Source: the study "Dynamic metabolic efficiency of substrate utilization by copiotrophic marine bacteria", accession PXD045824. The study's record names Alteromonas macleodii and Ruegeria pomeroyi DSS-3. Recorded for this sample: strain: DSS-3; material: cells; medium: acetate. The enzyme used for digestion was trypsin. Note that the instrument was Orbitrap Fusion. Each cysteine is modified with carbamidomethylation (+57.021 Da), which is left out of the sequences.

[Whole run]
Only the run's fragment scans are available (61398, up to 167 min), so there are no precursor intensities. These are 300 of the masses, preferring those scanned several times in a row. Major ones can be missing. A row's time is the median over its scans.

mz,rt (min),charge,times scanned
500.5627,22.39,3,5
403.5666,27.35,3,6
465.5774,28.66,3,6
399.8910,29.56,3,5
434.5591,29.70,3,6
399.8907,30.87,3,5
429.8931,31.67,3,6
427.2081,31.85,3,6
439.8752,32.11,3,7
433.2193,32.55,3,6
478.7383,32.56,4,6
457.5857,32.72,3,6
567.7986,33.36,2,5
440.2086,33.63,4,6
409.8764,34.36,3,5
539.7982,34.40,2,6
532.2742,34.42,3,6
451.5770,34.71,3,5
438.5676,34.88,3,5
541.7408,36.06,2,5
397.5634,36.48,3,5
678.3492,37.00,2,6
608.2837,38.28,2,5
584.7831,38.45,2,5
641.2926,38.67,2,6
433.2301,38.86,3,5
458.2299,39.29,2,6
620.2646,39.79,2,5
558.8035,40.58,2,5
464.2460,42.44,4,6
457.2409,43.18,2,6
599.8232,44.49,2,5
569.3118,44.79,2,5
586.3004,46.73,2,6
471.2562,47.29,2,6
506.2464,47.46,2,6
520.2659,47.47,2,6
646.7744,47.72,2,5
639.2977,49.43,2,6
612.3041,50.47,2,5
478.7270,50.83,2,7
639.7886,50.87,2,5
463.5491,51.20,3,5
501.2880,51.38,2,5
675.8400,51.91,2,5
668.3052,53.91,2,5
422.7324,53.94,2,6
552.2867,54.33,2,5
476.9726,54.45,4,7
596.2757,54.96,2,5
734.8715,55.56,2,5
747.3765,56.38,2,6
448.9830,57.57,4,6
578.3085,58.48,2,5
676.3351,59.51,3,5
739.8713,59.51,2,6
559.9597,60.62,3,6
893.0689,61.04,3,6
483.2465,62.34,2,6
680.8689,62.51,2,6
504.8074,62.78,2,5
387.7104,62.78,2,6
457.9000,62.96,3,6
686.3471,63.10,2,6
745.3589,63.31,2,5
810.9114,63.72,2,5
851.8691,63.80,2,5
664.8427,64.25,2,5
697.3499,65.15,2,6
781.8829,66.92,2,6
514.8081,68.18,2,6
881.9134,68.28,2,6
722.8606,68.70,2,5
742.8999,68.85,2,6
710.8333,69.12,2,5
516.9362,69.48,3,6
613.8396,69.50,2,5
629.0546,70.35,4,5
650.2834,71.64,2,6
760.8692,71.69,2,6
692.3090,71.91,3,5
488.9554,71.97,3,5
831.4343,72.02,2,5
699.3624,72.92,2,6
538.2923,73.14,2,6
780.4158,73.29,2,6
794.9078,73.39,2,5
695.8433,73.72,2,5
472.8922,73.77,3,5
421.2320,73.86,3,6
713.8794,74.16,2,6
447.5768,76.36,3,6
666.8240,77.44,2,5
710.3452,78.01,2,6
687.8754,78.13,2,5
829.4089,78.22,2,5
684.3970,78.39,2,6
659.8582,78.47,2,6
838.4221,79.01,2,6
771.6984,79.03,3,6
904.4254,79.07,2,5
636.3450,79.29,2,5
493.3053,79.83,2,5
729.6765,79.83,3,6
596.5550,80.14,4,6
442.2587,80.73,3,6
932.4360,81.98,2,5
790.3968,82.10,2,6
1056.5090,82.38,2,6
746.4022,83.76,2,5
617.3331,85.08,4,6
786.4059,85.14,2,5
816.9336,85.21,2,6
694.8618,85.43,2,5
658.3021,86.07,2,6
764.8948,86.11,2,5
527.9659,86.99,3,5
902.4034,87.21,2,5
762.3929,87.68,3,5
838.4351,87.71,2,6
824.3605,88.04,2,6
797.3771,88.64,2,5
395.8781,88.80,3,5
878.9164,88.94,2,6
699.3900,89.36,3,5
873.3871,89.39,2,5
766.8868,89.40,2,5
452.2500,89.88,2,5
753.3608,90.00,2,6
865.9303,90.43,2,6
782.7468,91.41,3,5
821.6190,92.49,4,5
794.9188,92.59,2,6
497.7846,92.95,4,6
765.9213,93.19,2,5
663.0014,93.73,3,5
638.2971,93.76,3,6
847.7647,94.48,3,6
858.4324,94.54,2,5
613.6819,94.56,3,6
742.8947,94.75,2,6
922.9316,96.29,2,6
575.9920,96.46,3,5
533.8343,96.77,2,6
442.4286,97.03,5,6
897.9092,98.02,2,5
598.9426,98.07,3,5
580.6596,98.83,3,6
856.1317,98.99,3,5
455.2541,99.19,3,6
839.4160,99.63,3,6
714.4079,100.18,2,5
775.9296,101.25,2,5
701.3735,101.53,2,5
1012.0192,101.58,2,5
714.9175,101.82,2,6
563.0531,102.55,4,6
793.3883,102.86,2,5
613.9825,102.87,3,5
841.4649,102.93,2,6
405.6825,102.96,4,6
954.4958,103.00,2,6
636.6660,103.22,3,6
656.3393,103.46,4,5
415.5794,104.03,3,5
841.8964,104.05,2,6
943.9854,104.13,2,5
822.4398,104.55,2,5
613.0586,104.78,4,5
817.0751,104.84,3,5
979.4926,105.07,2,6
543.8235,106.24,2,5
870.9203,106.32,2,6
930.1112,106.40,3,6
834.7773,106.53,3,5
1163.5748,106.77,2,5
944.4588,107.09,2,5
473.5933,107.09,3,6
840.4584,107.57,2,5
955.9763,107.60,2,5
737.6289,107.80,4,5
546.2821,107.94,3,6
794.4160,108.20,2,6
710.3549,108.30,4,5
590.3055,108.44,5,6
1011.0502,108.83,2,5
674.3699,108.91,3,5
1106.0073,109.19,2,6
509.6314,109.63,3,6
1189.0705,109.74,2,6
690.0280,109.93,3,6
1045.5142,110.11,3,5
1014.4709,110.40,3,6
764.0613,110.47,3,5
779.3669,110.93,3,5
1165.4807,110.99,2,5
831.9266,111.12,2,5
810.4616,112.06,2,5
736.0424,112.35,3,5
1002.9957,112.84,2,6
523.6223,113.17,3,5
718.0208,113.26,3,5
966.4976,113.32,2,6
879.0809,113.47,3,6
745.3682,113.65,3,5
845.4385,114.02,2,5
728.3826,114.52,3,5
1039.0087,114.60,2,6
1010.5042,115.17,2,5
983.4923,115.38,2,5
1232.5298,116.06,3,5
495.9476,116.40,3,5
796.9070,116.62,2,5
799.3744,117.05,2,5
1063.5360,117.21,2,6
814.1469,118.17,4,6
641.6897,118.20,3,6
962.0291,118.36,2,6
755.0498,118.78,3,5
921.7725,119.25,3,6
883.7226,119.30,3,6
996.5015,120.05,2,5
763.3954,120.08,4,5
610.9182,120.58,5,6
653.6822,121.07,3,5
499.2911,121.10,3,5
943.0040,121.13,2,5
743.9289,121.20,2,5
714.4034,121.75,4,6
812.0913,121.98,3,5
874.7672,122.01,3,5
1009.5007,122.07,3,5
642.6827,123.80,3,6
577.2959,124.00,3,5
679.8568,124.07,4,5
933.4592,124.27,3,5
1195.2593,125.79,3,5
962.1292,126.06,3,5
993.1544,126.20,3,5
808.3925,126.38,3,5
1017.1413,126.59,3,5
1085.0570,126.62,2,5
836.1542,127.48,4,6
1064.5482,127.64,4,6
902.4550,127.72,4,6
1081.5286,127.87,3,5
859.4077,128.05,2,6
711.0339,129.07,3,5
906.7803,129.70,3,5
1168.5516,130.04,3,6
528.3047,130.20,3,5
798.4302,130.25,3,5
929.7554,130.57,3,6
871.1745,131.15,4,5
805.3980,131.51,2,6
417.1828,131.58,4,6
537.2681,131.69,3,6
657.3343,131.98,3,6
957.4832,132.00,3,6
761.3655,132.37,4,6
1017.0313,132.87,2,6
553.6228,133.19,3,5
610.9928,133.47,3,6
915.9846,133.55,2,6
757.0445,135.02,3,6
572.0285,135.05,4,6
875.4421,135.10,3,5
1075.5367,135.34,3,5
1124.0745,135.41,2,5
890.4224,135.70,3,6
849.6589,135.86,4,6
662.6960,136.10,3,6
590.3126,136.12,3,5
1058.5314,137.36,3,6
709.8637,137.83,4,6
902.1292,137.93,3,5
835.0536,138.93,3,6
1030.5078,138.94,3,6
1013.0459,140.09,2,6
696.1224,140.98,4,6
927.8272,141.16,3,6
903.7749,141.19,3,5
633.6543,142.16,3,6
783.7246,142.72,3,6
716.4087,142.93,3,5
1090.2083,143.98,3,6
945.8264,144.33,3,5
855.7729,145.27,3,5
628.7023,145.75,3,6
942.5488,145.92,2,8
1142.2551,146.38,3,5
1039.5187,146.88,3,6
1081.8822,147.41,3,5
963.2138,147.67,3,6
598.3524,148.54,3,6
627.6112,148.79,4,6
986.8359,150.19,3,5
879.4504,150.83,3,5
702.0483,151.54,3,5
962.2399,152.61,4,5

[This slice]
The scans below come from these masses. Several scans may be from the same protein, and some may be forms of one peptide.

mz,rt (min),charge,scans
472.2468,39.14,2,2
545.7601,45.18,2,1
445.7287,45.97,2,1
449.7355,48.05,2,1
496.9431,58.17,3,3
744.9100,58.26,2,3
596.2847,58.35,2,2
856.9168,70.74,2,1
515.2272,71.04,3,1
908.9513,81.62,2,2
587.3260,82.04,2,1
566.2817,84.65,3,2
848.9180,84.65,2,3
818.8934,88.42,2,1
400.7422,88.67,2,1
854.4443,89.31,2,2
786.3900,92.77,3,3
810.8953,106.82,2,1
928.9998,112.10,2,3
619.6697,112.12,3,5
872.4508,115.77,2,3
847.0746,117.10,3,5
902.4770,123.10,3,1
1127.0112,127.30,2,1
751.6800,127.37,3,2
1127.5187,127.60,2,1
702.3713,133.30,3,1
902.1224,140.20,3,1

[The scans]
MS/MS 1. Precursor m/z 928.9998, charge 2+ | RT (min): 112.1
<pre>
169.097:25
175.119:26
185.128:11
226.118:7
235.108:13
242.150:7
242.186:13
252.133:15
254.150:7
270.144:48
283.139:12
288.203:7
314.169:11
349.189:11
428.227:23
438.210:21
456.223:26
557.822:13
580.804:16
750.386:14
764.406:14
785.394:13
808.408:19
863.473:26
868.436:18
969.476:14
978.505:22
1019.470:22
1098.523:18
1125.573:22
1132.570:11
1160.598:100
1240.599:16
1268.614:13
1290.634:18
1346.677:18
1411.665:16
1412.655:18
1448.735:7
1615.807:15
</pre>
Interpretation: LKPATWPEALSAAATAMK 90%
From: NADH-quinone oxidoreductase (nuoG, Q5LPS5)
Ions assigned: 242.186: b2; 252.133: internal PAT-H2O; 270.144: internal PAT; 314.169: internal EAL; 349.189: y3; 456.223: internal PATW; 580.804: y12^2; 750.386: y8; 808.408: y16^2; 863.473: y9; 1160.598: y12; 1346.677: y13; 1615.807: y16

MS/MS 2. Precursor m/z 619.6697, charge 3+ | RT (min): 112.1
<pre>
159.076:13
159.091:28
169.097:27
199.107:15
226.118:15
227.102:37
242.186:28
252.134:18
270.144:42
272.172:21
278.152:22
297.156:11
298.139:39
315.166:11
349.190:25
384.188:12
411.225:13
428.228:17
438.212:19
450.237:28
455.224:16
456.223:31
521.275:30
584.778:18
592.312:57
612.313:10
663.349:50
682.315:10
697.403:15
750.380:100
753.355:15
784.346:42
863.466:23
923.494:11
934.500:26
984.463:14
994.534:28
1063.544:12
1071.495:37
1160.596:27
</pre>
Same neutral mass as scan 1, in a different charge state and at about the same time. The peaks in common include scan 1's b2, y3, y8, y9 and y12.
Interpretation: LKPATWPEALSAAATAMK 99%
From: NADH-quinone oxidoreductase (nuoG, Q5LPS5)
Ions assigned: 159.076: internal SA; 159.091: Imm-W; 169.097: internal PA; 199.107: internal PE-CO; 227.102: internal PE; 242.186: b2; 252.134: y5-H2O^2; 270.144: internal PAT; 278.152: y2; 298.139: internal PEA; 315.166: internal AAAT; 349.190: y3; 411.225: internal PEAL; 450.237: y4; 456.223: internal PATW; 521.275: y5; 592.312: y6; 663.349: y7; 682.315: internal PATWPE; 697.403: b6; 750.380: y8; 863.466: y9; 923.494: b8; 934.500: y10; 994.534: b9; 1063.544: y11; 1160.596: y12

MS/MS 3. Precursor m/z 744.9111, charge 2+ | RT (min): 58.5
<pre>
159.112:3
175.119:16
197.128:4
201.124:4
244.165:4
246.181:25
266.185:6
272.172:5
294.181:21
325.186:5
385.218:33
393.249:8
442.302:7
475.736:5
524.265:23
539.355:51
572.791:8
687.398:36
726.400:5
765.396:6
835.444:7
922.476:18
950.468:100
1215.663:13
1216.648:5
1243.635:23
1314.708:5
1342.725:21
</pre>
Interpretation: DLRPGPEGQPPVVK 99%
From: NADH-quinone oxidoreductase (nuoG, Q5LPS5)
Ions assigned: 197.128: internal PV; 201.124: a2; 246.181: y2; 294.181: internal PPV; 385.218: b3; 393.249: internal PPVV; 442.302: y4; 475.736: b9^2; 524.265: b10^2; 539.355: y5; 572.791: b11^2; 687.398: y13^2; 765.396: b7; 922.476: a9; 950.468: b9; 1243.635: b12; 1314.708: a13; 1342.725: b13

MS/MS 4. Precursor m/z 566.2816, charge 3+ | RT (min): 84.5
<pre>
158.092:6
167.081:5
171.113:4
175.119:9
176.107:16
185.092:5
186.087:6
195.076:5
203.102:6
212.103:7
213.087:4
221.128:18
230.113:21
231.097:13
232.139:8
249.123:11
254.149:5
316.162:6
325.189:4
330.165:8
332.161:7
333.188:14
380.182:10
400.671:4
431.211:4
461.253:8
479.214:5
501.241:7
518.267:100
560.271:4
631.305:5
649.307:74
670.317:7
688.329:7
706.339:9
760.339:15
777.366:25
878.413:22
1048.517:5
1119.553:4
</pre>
Interpretation: FTTEVAGITQMGQTGR 99%
From: NADH-quinone oxidoreductase (nuoG, Q5LPS5)
Ions assigned: 158.092: y1-NH3; 171.113: internal VA; 175.119: y1; 185.092: internal TT-H2O; 186.087: internal GQ; 203.102: internal TT; 212.103: internal TQ-H2O; 213.087: internal TE-H2O; 221.128: a2; 230.113: internal TQ; 231.097: internal TE; 232.139: y2; 249.123: b2; 316.162: y3-NH3; 330.165: internal TEV; 332.161: b3-H2O; 333.188: y3; 380.182: y7-H2O^2; 431.211: internal TTEV; 461.253: y4; 479.214: b4; 501.241: y5-NH3; 518.267: y5; 631.305: b6-H2O; 649.307: b6; 688.329: b7-H2O; 706.339: b7; 760.339: y7-NH3; 777.366: y7; 878.413: y8; 1048.517: b10; 1119.553: y11

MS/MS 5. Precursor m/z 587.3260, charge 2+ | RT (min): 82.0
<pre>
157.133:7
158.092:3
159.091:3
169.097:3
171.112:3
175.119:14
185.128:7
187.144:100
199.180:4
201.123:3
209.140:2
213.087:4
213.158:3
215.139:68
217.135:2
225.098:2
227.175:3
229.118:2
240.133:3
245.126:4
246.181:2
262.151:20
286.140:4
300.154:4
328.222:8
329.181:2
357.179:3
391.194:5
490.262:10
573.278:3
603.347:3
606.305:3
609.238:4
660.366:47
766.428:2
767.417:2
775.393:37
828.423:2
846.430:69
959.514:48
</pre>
Interpretation: TLIADGLVESR 99%
From: Transcriptional regulator PetP (petP, Q5LX37)
Ions assigned: 157.133: internal IA-CO; 158.092: y1-NH3; 171.112: internal GL; 175.119: y1; 185.128: internal IA; 187.144: a2; 199.180: internal LI-CO; 201.123: internal VE-CO; 213.158: internal LV; 215.139: b2; 227.175: internal LI; 229.118: internal VE; 245.126: y2-NH3; 262.151: y2; 286.140: internal DGL; 300.154: internal IAD; 328.222: b3; 357.179: internal IADG; 391.194: y3; 490.262: y4; 603.347: y5; 660.366: y6; 775.393: y7; 828.423: y8-H2O; 846.430: y8; 959.514: y9

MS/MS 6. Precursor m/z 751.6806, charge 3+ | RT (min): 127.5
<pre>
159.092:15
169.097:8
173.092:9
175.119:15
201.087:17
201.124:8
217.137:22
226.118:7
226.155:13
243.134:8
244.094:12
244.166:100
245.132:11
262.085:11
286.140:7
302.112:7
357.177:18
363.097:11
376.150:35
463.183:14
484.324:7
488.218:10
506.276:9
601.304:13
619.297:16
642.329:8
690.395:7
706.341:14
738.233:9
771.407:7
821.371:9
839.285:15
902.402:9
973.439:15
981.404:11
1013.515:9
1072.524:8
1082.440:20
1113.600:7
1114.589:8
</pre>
Interpretation: MLDQLWDAVVTCDSPYDPK 99%
From: Aminomethyl transferase family protein (SPO0635, Q5LVR5)
Ions assigned: 159.092: Imm-W; 201.124: internal VT; 217.137: a2; 226.155: y2-H2O; 244.094: internal DQ; 244.166: y2; 245.132: b2; 262.085: internal TC; 286.140: internal DAV; 302.112: internal WD; 357.177: internal LDQ; 363.097: internal CDS; 376.150: internal PYD; 463.183: internal DSPY; 488.218: b4; 601.304: b5; 619.297: y5; 706.341: y6; 821.371: y7; 902.402: b7; 973.439: b8; 981.404: y8; 1072.524: b9; 1082.440: y9

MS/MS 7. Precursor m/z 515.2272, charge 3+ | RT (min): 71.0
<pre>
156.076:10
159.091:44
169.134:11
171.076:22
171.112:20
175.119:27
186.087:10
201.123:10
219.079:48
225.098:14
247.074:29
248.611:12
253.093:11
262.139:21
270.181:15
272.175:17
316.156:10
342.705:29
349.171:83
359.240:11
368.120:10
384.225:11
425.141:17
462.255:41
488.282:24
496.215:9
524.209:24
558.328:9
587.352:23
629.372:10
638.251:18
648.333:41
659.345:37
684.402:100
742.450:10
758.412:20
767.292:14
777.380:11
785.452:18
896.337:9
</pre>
Interpretation: N[Deamidated]HDGVNEEWISDK 98%
From: NADH-quinone oxidoreductase (nuoG, Q5LPS5)
Ions assigned: 159.091: Imm-W; 201.123: internal IS; 225.098: a2; 253.093: b2; 262.139: y2; 316.156: y5-NH3^2; 349.171: y3; 368.120: b3; 425.141: b4; 462.255: y4; 496.215: a5; 524.209: b5; 638.251: b6; 648.333: y5; 767.292: b7; 777.380: y6; 896.337: b8

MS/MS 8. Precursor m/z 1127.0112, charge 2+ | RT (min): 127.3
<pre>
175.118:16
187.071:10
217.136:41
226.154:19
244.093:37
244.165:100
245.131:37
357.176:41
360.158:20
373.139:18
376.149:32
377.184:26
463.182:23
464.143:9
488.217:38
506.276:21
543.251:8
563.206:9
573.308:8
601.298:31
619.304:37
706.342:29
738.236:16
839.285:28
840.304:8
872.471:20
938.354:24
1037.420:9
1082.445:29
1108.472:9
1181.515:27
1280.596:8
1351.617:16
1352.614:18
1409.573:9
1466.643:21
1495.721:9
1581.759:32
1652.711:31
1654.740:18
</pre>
Same neutral mass as scan 6, at another charge and at about the same time. Recurring here: that scan's b2, b4, b5, y2, y5, y6 and y9.
Interpretation: MLDQLWDAVVTCDSPYDPK 99%
From: Aminomethyl transferase family protein (SPO0635, Q5LVR5)
Ions assigned: 187.071: internal DA; 217.136: a2; 226.154: y2-H2O; 244.093: internal DQ; 244.165: y2; 245.131: b2; 357.176: internal LDQ; 360.158: b3; 376.149: internal PYD; 463.182: internal DSPY; 464.143: internal TCDS; 488.217: b4; 543.251: internal DQLW; 573.308: a5; 601.298: b5; 619.304: y5; 706.342: y6; 1082.445: y9; 1181.515: y10; 1351.617: y12; 1352.614: y12+i; 1466.643: y13; 1652.711: y14

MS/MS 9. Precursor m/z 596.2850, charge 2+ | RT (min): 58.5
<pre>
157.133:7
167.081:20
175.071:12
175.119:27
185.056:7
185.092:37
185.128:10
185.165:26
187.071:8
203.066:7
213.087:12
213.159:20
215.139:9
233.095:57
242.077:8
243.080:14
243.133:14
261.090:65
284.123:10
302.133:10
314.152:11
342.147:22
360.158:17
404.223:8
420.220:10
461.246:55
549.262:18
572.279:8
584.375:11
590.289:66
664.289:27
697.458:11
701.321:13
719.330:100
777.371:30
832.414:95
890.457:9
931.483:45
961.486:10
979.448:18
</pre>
Interpretation: EMVLEEGGTAR 99%
From: MmgE/PrpD family protein (SPO2095, Q5LRN0)
Ions assigned: 175.119: y1; 185.165: internal VL-CO; 187.071: internal EG; 213.159: internal VL; 215.139: internal LE-CO; 233.095: a2; 243.080: b2-H2O; 243.133: internal LE; 261.090: b2; 342.147: b3-H2O; 360.158: b3; 404.223: y4; 461.246: y5; 572.279: y6-H2O; 590.289: y6; 701.321: y7-H2O; 719.330: y7; 832.414: y8; 931.483: y9

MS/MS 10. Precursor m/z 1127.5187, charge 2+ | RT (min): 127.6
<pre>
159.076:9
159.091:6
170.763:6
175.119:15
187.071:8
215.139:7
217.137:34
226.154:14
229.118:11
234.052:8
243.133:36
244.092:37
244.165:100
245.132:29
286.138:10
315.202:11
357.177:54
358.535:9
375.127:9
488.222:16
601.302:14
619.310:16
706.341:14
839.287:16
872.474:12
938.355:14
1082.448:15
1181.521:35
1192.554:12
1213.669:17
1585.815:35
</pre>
Interpretation: MLDQLWDAVVTCDSPYDPK picked at isotope +1 90%
From: Aminomethyl transferase family protein (SPO0635, Q5LVR5)
Ions assigned: 159.076: internal DA-CO; 159.091: Imm-W; 187.071: internal DA; 217.137: a2; 226.154: y2-H2O; 229.118: internal LD; 244.092: internal DQ; 244.165: y2; 245.132: b2; 286.138: internal DAV; 357.177: internal LDQ; 488.222: b4; 601.302: b5; 619.310: y5; 706.341: y6; 1082.448: y9; 1181.521: y10

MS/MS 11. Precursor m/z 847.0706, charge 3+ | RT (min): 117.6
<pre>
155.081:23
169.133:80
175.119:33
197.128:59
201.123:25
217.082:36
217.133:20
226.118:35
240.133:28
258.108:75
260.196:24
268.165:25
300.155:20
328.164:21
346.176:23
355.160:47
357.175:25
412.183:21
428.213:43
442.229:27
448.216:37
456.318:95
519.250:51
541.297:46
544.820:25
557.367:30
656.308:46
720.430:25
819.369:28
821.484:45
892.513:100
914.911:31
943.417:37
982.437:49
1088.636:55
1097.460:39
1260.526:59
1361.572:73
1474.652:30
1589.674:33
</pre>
Interpretation: GAEVALIGPAADLTYDYYHAGTDR 99%
From: NADH-quinone oxidoreductase (nuoG, Q5LPS5)
Ions assigned: 155.081: internal GP; 175.119: y1; 217.082: internal TD; 226.118: internal GPA; 240.133: internal PAA; 258.108: b3; 268.165: internal IGP; 300.155: internal AEV; 355.160: internal PAAD; 357.175: b4; 428.213: b5; 448.216: y4; 519.250: y5; 541.297: b6; 656.308: y6; 819.369: y7; 914.911: y16^2; 943.417: y17^2; 982.437: y8; 1097.460: y9; 1260.526: y10; 1361.572: y11; 1474.652: y12; 1589.674: y13

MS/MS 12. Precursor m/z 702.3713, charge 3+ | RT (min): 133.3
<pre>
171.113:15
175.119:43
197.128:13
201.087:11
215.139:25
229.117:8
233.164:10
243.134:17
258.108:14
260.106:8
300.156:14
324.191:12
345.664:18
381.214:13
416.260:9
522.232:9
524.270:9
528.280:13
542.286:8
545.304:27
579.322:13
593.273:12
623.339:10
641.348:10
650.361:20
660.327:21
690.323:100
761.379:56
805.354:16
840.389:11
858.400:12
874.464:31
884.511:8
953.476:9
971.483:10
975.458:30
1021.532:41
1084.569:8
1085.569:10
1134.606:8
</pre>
Interpretation: PSPVFGGESLLFLTDEQLR 99%
From: Transcriptional regulator PetP (petP, Q5LX37)
Ions assigned: 175.119: y1; 197.128: internal PV; 215.139: internal LT; 258.108: internal EQ; 381.214: b4; 416.260: y3; 528.280: b5; 545.304: y4; 660.327: y5; 761.379: y6; 840.389: b9-H2O; 858.400: b9; 874.464: y7; 953.476: b10-H2O; 971.483: b10; 1021.532: y8; 1084.569: b11; 1085.569: b11+i; 1134.606: y9

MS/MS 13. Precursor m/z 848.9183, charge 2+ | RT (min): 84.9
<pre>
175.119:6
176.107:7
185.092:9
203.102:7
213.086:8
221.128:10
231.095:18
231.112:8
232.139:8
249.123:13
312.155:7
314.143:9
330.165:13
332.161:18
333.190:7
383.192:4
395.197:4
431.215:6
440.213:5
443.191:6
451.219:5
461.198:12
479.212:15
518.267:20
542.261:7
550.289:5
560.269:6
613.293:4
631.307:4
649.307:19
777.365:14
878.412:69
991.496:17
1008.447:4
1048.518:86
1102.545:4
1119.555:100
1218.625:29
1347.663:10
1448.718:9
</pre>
Same neutral mass as scan 4, at another charge and at about the same time. Shared peaks include scan 4's b10, y1, y2, y3, y5, y7, y8 and y11.
Interpretation: FTTEVAGITQMGQTGR 99%
From: NADH-quinone oxidoreductase (nuoG, Q5LPS5)
Ions assigned: 175.119: y1; 185.092: internal TT-H2O; 203.102: internal TT; 213.086: internal TE-H2O; 221.128: a2; 231.095: internal TE; 231.112: b2-H2O; 232.139: y2; 249.123: b2; 312.155: internal TEV-H2O; 330.165: internal TEV; 332.161: b3-H2O; 333.190: y3; 431.215: internal TTEV; 451.219: a4; 461.198: b4-H2O; 479.212: b4; 518.267: y5; 560.269: b5-H2O; 631.307: b6-H2O; 777.365: y7; 878.412: y8; 991.496: y9; 1048.518: b10; 1119.555: y11; 1218.625: y12; 1347.663: y13; 1448.718: y14

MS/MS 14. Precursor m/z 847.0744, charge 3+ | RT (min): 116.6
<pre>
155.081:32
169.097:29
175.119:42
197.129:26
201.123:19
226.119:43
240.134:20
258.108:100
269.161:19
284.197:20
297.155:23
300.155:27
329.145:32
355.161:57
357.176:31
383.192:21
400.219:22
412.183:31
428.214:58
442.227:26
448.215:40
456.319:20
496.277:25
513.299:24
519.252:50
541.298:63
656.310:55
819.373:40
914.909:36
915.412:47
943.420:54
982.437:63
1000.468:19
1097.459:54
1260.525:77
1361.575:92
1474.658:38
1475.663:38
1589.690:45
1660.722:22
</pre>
The same precursor as scan 11. The peaks in common include that scan's y8, y9, y10, y11, y12, y13, y16^2 and y17^2.
Interpretation: GAEVALIGPAADLTYDYYHAGTDR 99%
From: NADH-quinone oxidoreductase (nuoG, Q5LPS5)
Ions assigned: 155.081: internal GP; 169.097: internal PA; 175.119: y1; 226.119: internal GPA; 240.134: internal PAA; 258.108: b3; 284.197: internal VAL; 297.155: internal GPAA; 300.155: internal AEV; 355.161: internal PAAD; 357.176: b4; 400.219: a5; 428.214: b5; 448.215: y4; 513.299: a6; 519.252: y5; 541.298: b6; 656.310: y6; 819.373: y7; 914.909: y16^2; 915.412: y16^2+i; 943.420: y17^2; 982.437: y8; 1097.459: y9; 1260.525: y10; 1361.575: y11; 1474.658: y12; 1475.663: y12+i; 1589.690: y13; 1660.722: y14

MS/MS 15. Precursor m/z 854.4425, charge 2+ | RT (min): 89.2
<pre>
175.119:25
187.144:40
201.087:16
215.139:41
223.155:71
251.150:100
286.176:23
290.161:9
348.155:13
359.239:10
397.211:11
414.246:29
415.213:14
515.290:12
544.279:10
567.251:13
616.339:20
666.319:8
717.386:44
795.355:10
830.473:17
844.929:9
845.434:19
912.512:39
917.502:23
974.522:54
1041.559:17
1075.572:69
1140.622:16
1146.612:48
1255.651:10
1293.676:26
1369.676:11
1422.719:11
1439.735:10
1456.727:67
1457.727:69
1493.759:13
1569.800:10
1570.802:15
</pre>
Interpretation: TLAEFATGSITTTPAAR 90%
From: MmgE/PrpD family protein (SPO2095, Q5LRN0)
Ions assigned: 175.119: y1; 187.144: a2; 201.087: internal AE; 215.139: b2; 286.176: b3; 348.155: internal AEF; 397.211: b4-H2O; 414.246: y4; 415.213: b4; 515.290: y5; 544.279: b5-H2O; 616.339: y6; 717.386: y7; 830.473: y8; 845.434: precursor-H2O^2; 917.502: y9; 974.522: y10; 1075.572: y11; 1146.612: y12; 1293.676: y13; 1422.719: y14; 1493.759: y15
Further peaks fit a co-eluting peptide: HLSNDVEPEVVEALR, charge 2, m/z 853.93; its peaks: 251.150: b2; 359.239: y3; 567.251: b5; 666.319: b6; 912.512: y8; 1041.559: y9; 1140.622: y10; 1255.651: y11; 1456.727: y13; 1569.800: y14

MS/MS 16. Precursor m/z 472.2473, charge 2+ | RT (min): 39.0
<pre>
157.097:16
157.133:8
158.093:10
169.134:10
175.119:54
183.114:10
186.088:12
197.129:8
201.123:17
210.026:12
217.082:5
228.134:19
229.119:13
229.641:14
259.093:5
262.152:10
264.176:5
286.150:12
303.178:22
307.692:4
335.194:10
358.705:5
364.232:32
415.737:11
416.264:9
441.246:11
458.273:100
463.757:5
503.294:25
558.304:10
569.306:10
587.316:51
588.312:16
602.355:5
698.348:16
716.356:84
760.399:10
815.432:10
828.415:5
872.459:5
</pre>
Interpretation: AGVEEPVSR 99%
From: MmgE/PrpD family protein (SPO2095, Q5LRN0)
Ions assigned: 157.097: internal GV; 158.093: y1-NH3; 169.134: internal PV-CO; 175.119: y1; 197.129: internal PV; 201.123: internal VE-CO; 228.134: b3; 229.119: internal VE; 229.641: y4^2; 259.093: internal EE; 262.152: y2; 441.246: y4-NH3; 458.273: y4; 569.306: y5-H2O; 587.316: y5; 698.348: y6-H2O; 716.356: y6; 815.432: y7; 872.459: y8

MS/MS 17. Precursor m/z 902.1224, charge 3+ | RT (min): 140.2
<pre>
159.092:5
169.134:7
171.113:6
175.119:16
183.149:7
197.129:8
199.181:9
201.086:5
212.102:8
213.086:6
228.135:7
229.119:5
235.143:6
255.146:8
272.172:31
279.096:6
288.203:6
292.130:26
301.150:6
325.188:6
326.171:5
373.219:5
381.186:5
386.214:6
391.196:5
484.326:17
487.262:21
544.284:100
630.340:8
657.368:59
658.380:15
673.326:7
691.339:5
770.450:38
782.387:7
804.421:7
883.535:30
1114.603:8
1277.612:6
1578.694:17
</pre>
Interpretation: GAYVGTAAIEDIDDADMILLIGTNPR 90%
From: NADH-quinone oxidoreductase (nuoG, Q5LPS5)
Ions assigned: 171.113: internal IG; 175.119: y1; 212.102: internal NP; 229.119: internal DI; 255.146: y2-NH3; 272.172: y2; 292.130: b3; 301.150: internal GTAA; 386.214: y3; 391.196: b4; 487.262: y4; 544.284: y5; 657.368: y6; 673.326: b8-H2O; 691.339: b8; 770.450: y7; 804.421: b9; 883.535: y8

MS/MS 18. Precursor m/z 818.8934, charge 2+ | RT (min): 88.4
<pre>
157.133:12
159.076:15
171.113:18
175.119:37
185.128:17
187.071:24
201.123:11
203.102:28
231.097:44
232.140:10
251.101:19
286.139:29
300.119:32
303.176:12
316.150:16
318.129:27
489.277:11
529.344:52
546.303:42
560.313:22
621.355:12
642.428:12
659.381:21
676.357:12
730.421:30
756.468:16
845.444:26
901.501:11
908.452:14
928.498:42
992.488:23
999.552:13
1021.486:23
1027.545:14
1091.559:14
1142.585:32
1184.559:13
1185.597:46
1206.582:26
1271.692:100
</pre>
Interpretation: TESIDVM[Oxidation]DALGSNIR 99%
From: NADH-quinone oxidoreductase (nuoG, Q5LPS5)
Ions assigned: 175.119: y1; 203.102: a2; 231.097: b2; 300.119: b3-H2O; 316.150: internal SID; 318.129: b3; 489.277: y4; 546.303: y5; 659.381: y6; 730.421: y7; 845.444: y8; 992.488: y9; 1027.545: y10-CH4SO; 1091.559: y10; 1142.585: y11-CH4SO; 1206.582: y11

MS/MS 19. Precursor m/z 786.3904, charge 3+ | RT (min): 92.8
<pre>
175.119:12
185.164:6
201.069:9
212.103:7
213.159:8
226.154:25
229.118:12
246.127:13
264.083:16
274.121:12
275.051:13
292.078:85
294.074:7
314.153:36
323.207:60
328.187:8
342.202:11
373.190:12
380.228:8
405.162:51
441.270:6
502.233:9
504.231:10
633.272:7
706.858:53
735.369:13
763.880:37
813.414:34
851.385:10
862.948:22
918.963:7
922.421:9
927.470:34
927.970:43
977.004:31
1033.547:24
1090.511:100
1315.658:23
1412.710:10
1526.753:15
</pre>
Interpretation: MCLVEVVGGPPKPAASCAMQVR 99%
From: NADH-quinone oxidoreductase (nuoG, Q5LPS5)
Ions assigned: 175.119: y1; 185.164: internal LV-CO; 212.103: internal GGP; 213.159: internal LV; 226.154: internal PK; 229.118: internal VE; 246.127: internal CL-CO; 264.083: a2; 274.121: internal CL; 292.078: b2; 323.207: internal PPK; 328.187: internal VEV; 342.202: internal LVE; 373.190: internal CLV; 380.228: internal GPPK; 405.162: b3; 441.270: internal LVEV; 502.233: internal CLVE; 504.231: b4; 633.272: b5; 706.858: y13^2; 735.369: y14^2; 763.880: y15^2; 813.414: y16^2; 851.385: y7; 862.948: y17^2; 918.963: y18-NH3^2; 922.421: y8; 927.470: y18^2; 927.970: y18^2+i; 977.004: y19^2; 1033.547: y20^2; 1090.511: y10; 1315.658: y12; 1412.710: y13; 1526.753: y15

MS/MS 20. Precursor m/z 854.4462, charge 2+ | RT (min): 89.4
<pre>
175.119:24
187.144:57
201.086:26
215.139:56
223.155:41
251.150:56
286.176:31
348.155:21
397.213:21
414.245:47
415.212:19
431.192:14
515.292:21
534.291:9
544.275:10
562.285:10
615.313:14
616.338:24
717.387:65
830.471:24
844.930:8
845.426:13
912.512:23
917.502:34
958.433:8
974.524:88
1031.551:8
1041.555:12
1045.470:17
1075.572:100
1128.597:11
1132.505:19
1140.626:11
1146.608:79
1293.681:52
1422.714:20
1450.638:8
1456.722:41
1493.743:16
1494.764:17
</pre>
Same precursor as scan 15 and at about the same time. Recurring here: that scan's y8, y9, y10, y11, y12, y13, y14 and y15.
Interpretation: TLAEFATGSITTTPAAR 99%
From: MmgE/PrpD family protein (SPO2095, Q5LRN0)
Ions assigned: 175.119: y1; 187.144: a2; 201.086: internal AE; 215.139: b2; 286.176: b3; 348.155: internal AEF; 414.245: y4; 515.292: y5; 534.291: a5; 544.275: b5-H2O; 562.285: b5; 615.313: b6-H2O; 616.338: y6; 717.387: y7; 830.471: y8; 917.502: y9; 974.524: y10; 1075.572: y11; 1128.597: y12-H2O; 1146.608: y12; 1293.681: y13; 1422.714: y14; 1493.743: y15
Further peaks fit a co-eluting peptide: HLSNDVEPEVVEALR, charge 2, m/z 853.94; its peaks: 251.150: b2; 912.512: y8; 1041.555: y9; 1140.626: y10; 1456.722: y13

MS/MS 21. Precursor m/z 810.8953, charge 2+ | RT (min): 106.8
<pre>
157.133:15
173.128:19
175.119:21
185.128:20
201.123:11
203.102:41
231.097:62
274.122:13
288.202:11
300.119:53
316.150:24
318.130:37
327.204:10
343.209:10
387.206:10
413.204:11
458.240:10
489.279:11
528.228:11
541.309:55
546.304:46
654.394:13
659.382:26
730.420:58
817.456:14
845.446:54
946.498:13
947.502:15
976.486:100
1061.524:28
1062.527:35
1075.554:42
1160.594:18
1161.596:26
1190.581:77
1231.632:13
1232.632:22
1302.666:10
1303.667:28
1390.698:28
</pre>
Relative to scan 18, the neutral mass is about 16.00 Da lighter. Recurring here: that scan's b2, b3, y1, y4, y5, y6, y7 and y8. Moved by the same mass: scan 18's y9 to 976.486, y10 to 1075.554, y11 to 1190.581.
Interpretation: TESIDVMDALGSNIR 99%
From: NADH-quinone oxidoreductase (nuoG, Q5LPS5)
Ions assigned: 173.128: internal SI-CO; 175.119: y1; 201.123: internal SI; 203.102: a2; 231.097: b2; 288.202: y2; 300.119: b3-H2O; 316.150: internal SID; 318.130: b3; 413.204: b4-H2O; 489.279: y4; 528.228: b5-H2O; 546.304: y5; 659.382: y6; 730.420: y7; 845.446: y8; 976.486: y9; 1075.554: y10; 1190.581: y11; 1303.667: y12; 1390.698: y13
Further peaks fit a co-eluting peptide: ALMAAVDEYIPTPAR, charge 2, m/z 809.42; its peaks: 185.128: b2; 343.209: y3; 387.206: b4; 458.240: b5; 541.309: y5; 654.394: y6; 817.456: y7; 946.498: y8; 1061.524: y9; 1160.594: y10; 1231.632: y11; 1302.666: y12

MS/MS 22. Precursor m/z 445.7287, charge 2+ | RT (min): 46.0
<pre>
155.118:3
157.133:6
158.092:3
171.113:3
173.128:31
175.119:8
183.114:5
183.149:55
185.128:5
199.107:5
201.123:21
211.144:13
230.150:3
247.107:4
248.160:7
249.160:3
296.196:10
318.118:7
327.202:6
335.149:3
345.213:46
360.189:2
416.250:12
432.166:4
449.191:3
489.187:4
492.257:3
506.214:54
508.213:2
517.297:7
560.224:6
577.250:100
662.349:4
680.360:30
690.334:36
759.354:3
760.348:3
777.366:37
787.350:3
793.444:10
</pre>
Interpretation: LSIAGNCR 99%
From: NADH-quinone oxidoreductase (nuoG, Q5LPS5)
Ions assigned: 157.133: internal IA-CO; 158.092: y1-NH3; 173.128: a2; 175.119: y1; 183.114: b2-H2O; 185.128: internal IA; 201.123: b2; 296.196: b3-H2O; 335.149: y2; 432.166: y3-NH3; 449.191: y3; 489.187: y4-NH3; 506.214: y4; 560.224: y5-NH3; 577.250: y5; 690.334: y6; 759.354: y7-H2O; 777.366: y7

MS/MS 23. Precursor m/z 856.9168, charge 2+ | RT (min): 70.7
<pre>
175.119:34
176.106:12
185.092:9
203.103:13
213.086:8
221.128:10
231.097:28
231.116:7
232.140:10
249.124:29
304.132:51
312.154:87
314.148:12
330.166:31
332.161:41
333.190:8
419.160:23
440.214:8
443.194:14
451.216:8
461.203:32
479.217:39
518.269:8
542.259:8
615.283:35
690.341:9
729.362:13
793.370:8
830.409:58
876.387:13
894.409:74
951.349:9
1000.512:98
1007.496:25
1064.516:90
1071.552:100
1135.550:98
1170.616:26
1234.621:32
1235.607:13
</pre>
Relative to scan 4, this peptide measures about 16.00 Da heavier. The peaks in common include that scan's b2, b4, y1, y2, y3 and y5. Moved by the same mass: scan 4's y7 to 793.370, y8 to 894.409, y11 to 1135.550.
Interpretation: FTTEVAGITQM[Oxidation]GQTGR 99%
From: NADH-quinone oxidoreductase (nuoG, Q5LPS5)
Ions assigned: 175.119: y1; 185.092: internal TT-H2O; 203.103: internal TT; 213.086: internal TE-H2O; 221.128: a2; 231.097: internal TE; 231.116: b2-H2O; 232.140: y2; 249.124: b2; 312.154: internal TEV-H2O; 330.166: internal TEV; 332.161: b3-H2O; 333.190: y3; 451.216: a4; 461.203: b4-H2O; 479.217: b4; 518.269: y5; 729.362: y7-CH4SO; 793.370: y7; 830.409: y8-CH4SO; 894.409: y8; 1000.512: y10-CH4SO; 1007.496: y9; 1064.516: y10; 1071.552: y11-CH4SO; 1135.550: y11; 1170.616: y12-CH4SO; 1234.621: y12

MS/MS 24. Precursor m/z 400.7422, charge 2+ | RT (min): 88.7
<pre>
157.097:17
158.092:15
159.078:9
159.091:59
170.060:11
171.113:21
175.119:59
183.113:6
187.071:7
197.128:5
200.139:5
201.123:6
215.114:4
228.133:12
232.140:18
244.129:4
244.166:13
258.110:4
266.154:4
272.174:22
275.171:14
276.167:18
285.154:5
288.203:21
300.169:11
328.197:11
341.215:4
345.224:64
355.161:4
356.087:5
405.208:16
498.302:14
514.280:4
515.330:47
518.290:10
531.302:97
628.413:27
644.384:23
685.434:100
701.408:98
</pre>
Interpretation: VGLWLGR 99%
From: MmgE/PrpD family protein (SPO2095, Q5LRN0)
Ions assigned: 157.097: b2; 158.092: y1-NH3; 159.091: Imm-W; 171.113: internal GL; 175.119: y1; 215.114: y2-NH3; 232.140: y2; 266.154: y4^2; 272.174: internal LW-CO; 300.169: internal LW; 328.197: y3-NH3; 345.224: y3; 514.280: y4-NH3; 531.302: y4; 644.384: y5; 701.408: y6

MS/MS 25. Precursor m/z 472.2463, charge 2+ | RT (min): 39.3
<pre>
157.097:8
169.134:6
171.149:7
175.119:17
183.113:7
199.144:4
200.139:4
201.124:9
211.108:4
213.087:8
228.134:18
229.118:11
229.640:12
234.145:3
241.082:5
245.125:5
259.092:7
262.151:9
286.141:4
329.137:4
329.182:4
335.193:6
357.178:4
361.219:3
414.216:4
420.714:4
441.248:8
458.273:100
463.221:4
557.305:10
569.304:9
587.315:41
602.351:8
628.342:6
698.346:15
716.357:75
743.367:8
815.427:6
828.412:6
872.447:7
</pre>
Same precursor as scan 16 and at about the same time. The peaks in common include that scan's y1, y2, y4, y4^2, y5, y6, y7 and y8.
Interpretation: AGVEEPVSR 99%
From: MmgE/PrpD family protein (SPO2095, Q5LRN0)
Ions assigned: 157.097: internal GV; 175.119: y1; 200.139: a3; 201.124: internal VE-CO; 211.108: internal VE-H2O; 228.134: b3; 229.118: internal VE; 229.640: y4^2; 241.082: internal EE-H2O; 245.125: y2-NH3; 259.092: internal EE; 262.151: y2; 286.141: internal GVE; 329.182: a4; 357.178: b4; 361.219: y3; 441.248: y4-NH3; 458.273: y4; 569.304: y5-H2O; 587.315: y5; 698.346: y6-H2O; 716.357: y6; 815.427: y7; 872.447: y8

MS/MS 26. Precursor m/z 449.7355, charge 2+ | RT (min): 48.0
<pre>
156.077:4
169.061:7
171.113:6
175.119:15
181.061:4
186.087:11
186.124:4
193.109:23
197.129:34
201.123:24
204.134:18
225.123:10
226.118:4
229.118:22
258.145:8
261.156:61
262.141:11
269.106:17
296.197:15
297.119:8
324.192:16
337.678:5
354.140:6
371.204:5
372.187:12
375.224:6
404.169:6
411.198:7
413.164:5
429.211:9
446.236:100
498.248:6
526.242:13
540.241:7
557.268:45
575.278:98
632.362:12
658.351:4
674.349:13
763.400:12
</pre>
Interpretation: [Gln->pyro-Glu]-QLVEGQGGK 99%
From: NADH-quinone oxidoreductase (nuoG, Q5LPS5)
Ions assigned: 186.087: internal GQ; 186.124: y2-H2O; 197.129: a2; 201.123: internal VE-CO; 204.134: y2; 225.123: b2; 229.118: internal VE; 261.156: y3; 296.197: a3; 324.192: b3; 337.678: y7^2; 371.204: y4-H2O; 372.187: y4-NH3; 429.211: y5-NH3; 446.236: y5; 557.268: y6-H2O; 575.278: y6; 674.349: y7
Further peaks fit a co-eluting peptide: HMSGLLDK, charge 2, m/z 450.73; its peaks: 262.141: y2; 269.106: b2; 375.224: y3; 413.164: b4; 526.242: b5; 632.362: y6; 763.400: y7

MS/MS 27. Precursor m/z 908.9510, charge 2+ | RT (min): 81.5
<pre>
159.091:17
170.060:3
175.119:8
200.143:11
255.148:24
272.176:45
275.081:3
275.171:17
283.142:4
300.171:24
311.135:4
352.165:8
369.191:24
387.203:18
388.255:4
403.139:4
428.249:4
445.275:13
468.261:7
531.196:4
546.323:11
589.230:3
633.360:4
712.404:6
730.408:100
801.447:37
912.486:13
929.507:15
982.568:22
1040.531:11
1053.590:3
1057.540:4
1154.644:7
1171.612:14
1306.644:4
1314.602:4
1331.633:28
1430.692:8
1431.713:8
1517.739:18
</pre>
Interpretation: WLSVCNQQAPSTGLGAK 99%
From: MmgE/PrpD family protein (SPO2095, Q5LRN0)
Ions assigned: 159.091: Imm-W; 272.176: a2; 275.081: internal CN; 275.171: y3; 300.171: b2; 369.191: b3-H2O; 387.203: b3; 388.255: y4; 403.139: internal CNQ; 428.249: y5-NH3; 445.275: y5; 468.261: b4-H2O; 531.196: internal CNQQ; 546.323: y6; 633.360: y7; 712.404: y8-H2O; 730.408: y8; 801.447: y9; 912.486: y10-NH3; 929.507: y10; 1040.531: y11-NH3; 1171.612: y12; 1314.602: y13-NH3; 1331.633: y13; 1430.692: y14; 1517.739: y15

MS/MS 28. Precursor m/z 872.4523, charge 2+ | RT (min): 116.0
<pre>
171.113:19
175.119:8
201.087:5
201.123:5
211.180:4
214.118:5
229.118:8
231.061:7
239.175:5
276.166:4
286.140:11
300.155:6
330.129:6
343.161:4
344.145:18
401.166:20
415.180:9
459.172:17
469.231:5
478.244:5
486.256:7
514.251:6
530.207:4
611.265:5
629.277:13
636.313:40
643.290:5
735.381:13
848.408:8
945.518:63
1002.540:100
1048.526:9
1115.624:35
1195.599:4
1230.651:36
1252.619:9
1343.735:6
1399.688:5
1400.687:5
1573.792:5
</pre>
Interpretation: AVDDLDLGPLVGTAMTR 99%
From: NADH-quinone oxidoreductase (nuoG, Q5LPS5)
Ions assigned: 171.113: b2; 175.119: y1; 201.123: internal DL-CO; 229.118: internal DL; 231.061: internal DD; 276.166: y2; 286.140: b3; 330.129: internal VDD; 344.145: internal DDL; 401.166: b4; 459.172: internal DDLD; 478.244: y4; 486.256: a5; 514.251: b5; 611.265: b6-H2O; 629.277: b6; 636.313: y6; 735.381: y7; 945.518: y9; 1002.540: y10; 1115.624: y11; 1230.651: y12; 1343.735: y13; 1573.792: y15
Further peaks fit a co-eluting peptide: AAAEFGFSLSELSGEAR, charge 2, m/z 871.42; its peaks: 214.118: b3; 343.161: b4; 848.408: y8; 1048.526: y10; 1195.599: y11; 1252.619: y12; 1399.688: y13

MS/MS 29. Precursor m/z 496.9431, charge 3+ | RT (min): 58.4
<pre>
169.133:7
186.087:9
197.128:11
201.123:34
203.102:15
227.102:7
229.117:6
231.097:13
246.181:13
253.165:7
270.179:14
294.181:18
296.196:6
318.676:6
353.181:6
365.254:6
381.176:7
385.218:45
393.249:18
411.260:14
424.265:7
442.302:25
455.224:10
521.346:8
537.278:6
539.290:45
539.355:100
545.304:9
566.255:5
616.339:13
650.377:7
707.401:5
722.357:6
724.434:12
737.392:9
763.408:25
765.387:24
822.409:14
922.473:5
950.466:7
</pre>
The same neutral mass as scan 3, in a different charge state and at about the same time. The peaks in common include that scan's b3, b7, b9, y2, y4 and y5.
Interpretation: DLRPGPEGQPPVVK 99%
From: NADH-quinone oxidoreductase (nuoG, Q5LPS5)
Ions assigned: 169.133: internal PV-CO; 186.087: internal GQ; 197.128: internal PV; 201.123: a2; 227.102: internal PE; 229.117: b2; 246.181: y2; 270.179: y5^2; 294.181: internal PPV; 296.196: internal PVV; 318.676: b6^2; 381.176: internal PGPE; 385.218: b3; 393.249: internal PPVV; 424.265: internal LRPG; 442.302: y4; 539.290: b5; 539.355: y5; 566.255: internal PGPEGQ; 707.401: y7-NH3; 724.434: y7; 737.392: a7; 765.387: b7; 822.409: b8; 922.473: a9; 950.466: b9

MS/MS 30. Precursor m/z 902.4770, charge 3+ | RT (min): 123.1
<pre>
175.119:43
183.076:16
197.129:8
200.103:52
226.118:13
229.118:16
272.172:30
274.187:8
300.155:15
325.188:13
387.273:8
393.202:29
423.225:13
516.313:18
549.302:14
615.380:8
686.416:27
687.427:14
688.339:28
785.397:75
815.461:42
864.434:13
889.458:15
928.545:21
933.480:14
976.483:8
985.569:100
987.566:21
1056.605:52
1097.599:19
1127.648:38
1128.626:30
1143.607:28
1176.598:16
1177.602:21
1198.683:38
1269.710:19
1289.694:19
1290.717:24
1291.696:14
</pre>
Interpretation: AQFGTMGKPYNAGLAAAAGIEAVELVR 99%
From: MmgE/PrpD family protein (SPO2095, Q5LRN0)
Ions assigned: 175.119: y1; 183.076: b2-NH3; 200.103: b2; 229.118: internal VE; 274.187: y2; 300.155: internal GIE; 387.273: y3; 516.313: y4; 615.380: y5; 686.416: y6; 815.461: y7; 928.545: y8; 985.569: y9; 1056.605: y10; 1127.648: y11; 1198.683: y12; 1269.710: y13

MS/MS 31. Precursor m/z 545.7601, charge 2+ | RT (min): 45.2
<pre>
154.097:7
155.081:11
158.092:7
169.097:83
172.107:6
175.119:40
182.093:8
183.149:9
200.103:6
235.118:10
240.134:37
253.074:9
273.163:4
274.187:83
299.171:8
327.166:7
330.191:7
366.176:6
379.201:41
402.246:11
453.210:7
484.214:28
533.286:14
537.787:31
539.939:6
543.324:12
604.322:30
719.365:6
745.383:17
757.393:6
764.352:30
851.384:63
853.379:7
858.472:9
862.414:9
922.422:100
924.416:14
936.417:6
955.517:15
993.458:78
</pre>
Relative to scan 19, the neutral mass is about 1266.64 Da lighter. Recurring here: that scan's y1, y7 and y8.
Interpretation: PAASCAMQVR 99%
From: NADH-quinone oxidoreductase (nuoG, Q5LPS5)
Ions assigned: 158.092: y1-NH3; 169.097: b2; 175.119: y1; 240.134: b3; 274.187: y2; 299.171: a4; 327.166: b4; 402.246: y3; 533.286: y4; 604.322: y5; 764.352: y6; 851.384: y7; 922.422: y8; 993.458: y9

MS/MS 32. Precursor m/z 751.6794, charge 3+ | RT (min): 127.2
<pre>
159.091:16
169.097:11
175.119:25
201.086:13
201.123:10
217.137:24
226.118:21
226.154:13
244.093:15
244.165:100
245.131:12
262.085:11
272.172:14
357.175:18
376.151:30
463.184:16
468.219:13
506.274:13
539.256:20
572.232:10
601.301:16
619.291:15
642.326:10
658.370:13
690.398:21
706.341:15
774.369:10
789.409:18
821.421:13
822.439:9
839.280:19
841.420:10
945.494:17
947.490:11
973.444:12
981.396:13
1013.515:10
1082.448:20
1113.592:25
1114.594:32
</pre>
The same precursor as scan 6 and at about the same time. Recurring here: that scan's b2, b5, b8, y2, y6, y8 and y9.
Interpretation: MLDQLWDAVVTCDSPYDPK 90%
From: Aminomethyl transferase family protein (SPO0635, Q5LVR5)
Ions assigned: 159.091: Imm-W; 217.137: a2; 226.154: y2-H2O; 244.165: y2; 245.131: b2; 357.175: internal LDQ; 376.151: internal PYD; 463.184: internal DSPY; 601.301: b5; 706.341: y6; 973.444: b8; 981.396: y8; 1082.448: y9
Further peaks fit a co-eluting peptide: TSHAAAPQDGLSPAGVMAALMPR, charge 3, m/z 750.38; its peaks: 175.119: y1; 272.172: y2; 468.219: b5; 539.256: b6; 658.370: y6; 789.409: y7; 945.494: y9; 1113.592: y11

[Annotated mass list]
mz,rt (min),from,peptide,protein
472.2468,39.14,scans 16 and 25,AGVEEPVSR,MmgE/PrpD family protein (Q5LRN0)
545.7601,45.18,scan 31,PAASCAMQVR,nuoG
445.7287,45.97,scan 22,LSIAGNCR,nuoG
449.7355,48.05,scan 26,[Gln->pyro-Glu]-QLVEGQGGK,nuoG
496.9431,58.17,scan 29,DLRPGPEGQPPVVK,nuoG
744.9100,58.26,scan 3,DLRPGPEGQPPVVK,nuoG
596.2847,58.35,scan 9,EMVLEEGGTAR,MmgE/PrpD family protein (Q5LRN0)
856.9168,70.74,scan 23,FTTEVAGITQM[Oxidation]GQTGR,nuoG
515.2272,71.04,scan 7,N[Deamidated]HDGVNEEWISDK,nuoG
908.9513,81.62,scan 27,WLSVCNQQAPSTGLGAK,MmgE/PrpD family protein (Q5LRN0)
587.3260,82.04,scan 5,TLIADGLVESR,petP
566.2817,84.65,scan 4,FTTEVAGITQMGQTGR,nuoG
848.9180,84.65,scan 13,FTTEVAGITQMGQTGR,nuoG
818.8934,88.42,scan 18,TESIDVM[Oxidation]DALGSNIR,nuoG
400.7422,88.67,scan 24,VGLWLGR,MmgE/PrpD family protein (Q5LRN0)
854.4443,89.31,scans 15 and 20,TLAEFATGSITTTPAAR,MmgE/PrpD family protein (Q5LRN0)
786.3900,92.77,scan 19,MCLVEVVGGPPKPAASCAMQVR,nuoG
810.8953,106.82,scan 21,TESIDVMDALGSNIR,nuoG
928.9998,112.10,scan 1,LKPATWPEALSAAATAMK,nuoG
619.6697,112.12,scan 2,LKPATWPEALSAAATAMK,nuoG
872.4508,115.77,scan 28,AVDDLDLGPLVGTAMTR,nuoG
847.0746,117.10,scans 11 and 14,GAEVALIGPAADLTYDYYHAGTDR,nuoG
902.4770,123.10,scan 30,AQFGTMGKPYNAGLAAAAGIEAVELVR,MmgE/PrpD family protein (Q5LRN0)
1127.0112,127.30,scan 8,MLDQLWDAVVTCDSPYDPK,Aminomethyl transferase family protein (Q5LVR5)
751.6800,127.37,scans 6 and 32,MLDQLWDAVVTCDSPYDPK,Aminomethyl transferase family protein (Q5LVR5)
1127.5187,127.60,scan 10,MLDQLWDAVVTCDSPYDPK picked at isotope +1,Aminomethyl transferase family protein (Q5LVR5)
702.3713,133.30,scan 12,PSPVFGGESLLFLTDEQLR,petP
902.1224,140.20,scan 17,GAYVGTAAIEDIDDADMILLIGTNPR,nuoG

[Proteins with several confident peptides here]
- Scans 1, 2, 3, 4, 7, 11, 13, 14, 17, 18, 19, 21, 22, 23, 26, 28, 29 and 31: 12 peptides of NADH-quinone oxidoreductase (nuoG, Q5LPS5). These scans cover residues 42-85, 141-157, 167-182, 230-244, 259-271, 295-312, 334-342, 358-383 and 400-423 of its 674 residues.
- Scans 5 and 12: 2 peptides of Transcriptional regulator PetP (petP, Q5LX37). These scans cover residues 6-24 and 89-99 of its 170 residues.
- Scans 9, 15, 16, 20, 24, 25, 27 and 30: 6 peptides of MmgE/PrpD family protein (SPO2095, Q5LRN0). These scans cover residues 7-23, 39-47, 51-61, 135-141, 190-216 and 296-312 of its 431 residues.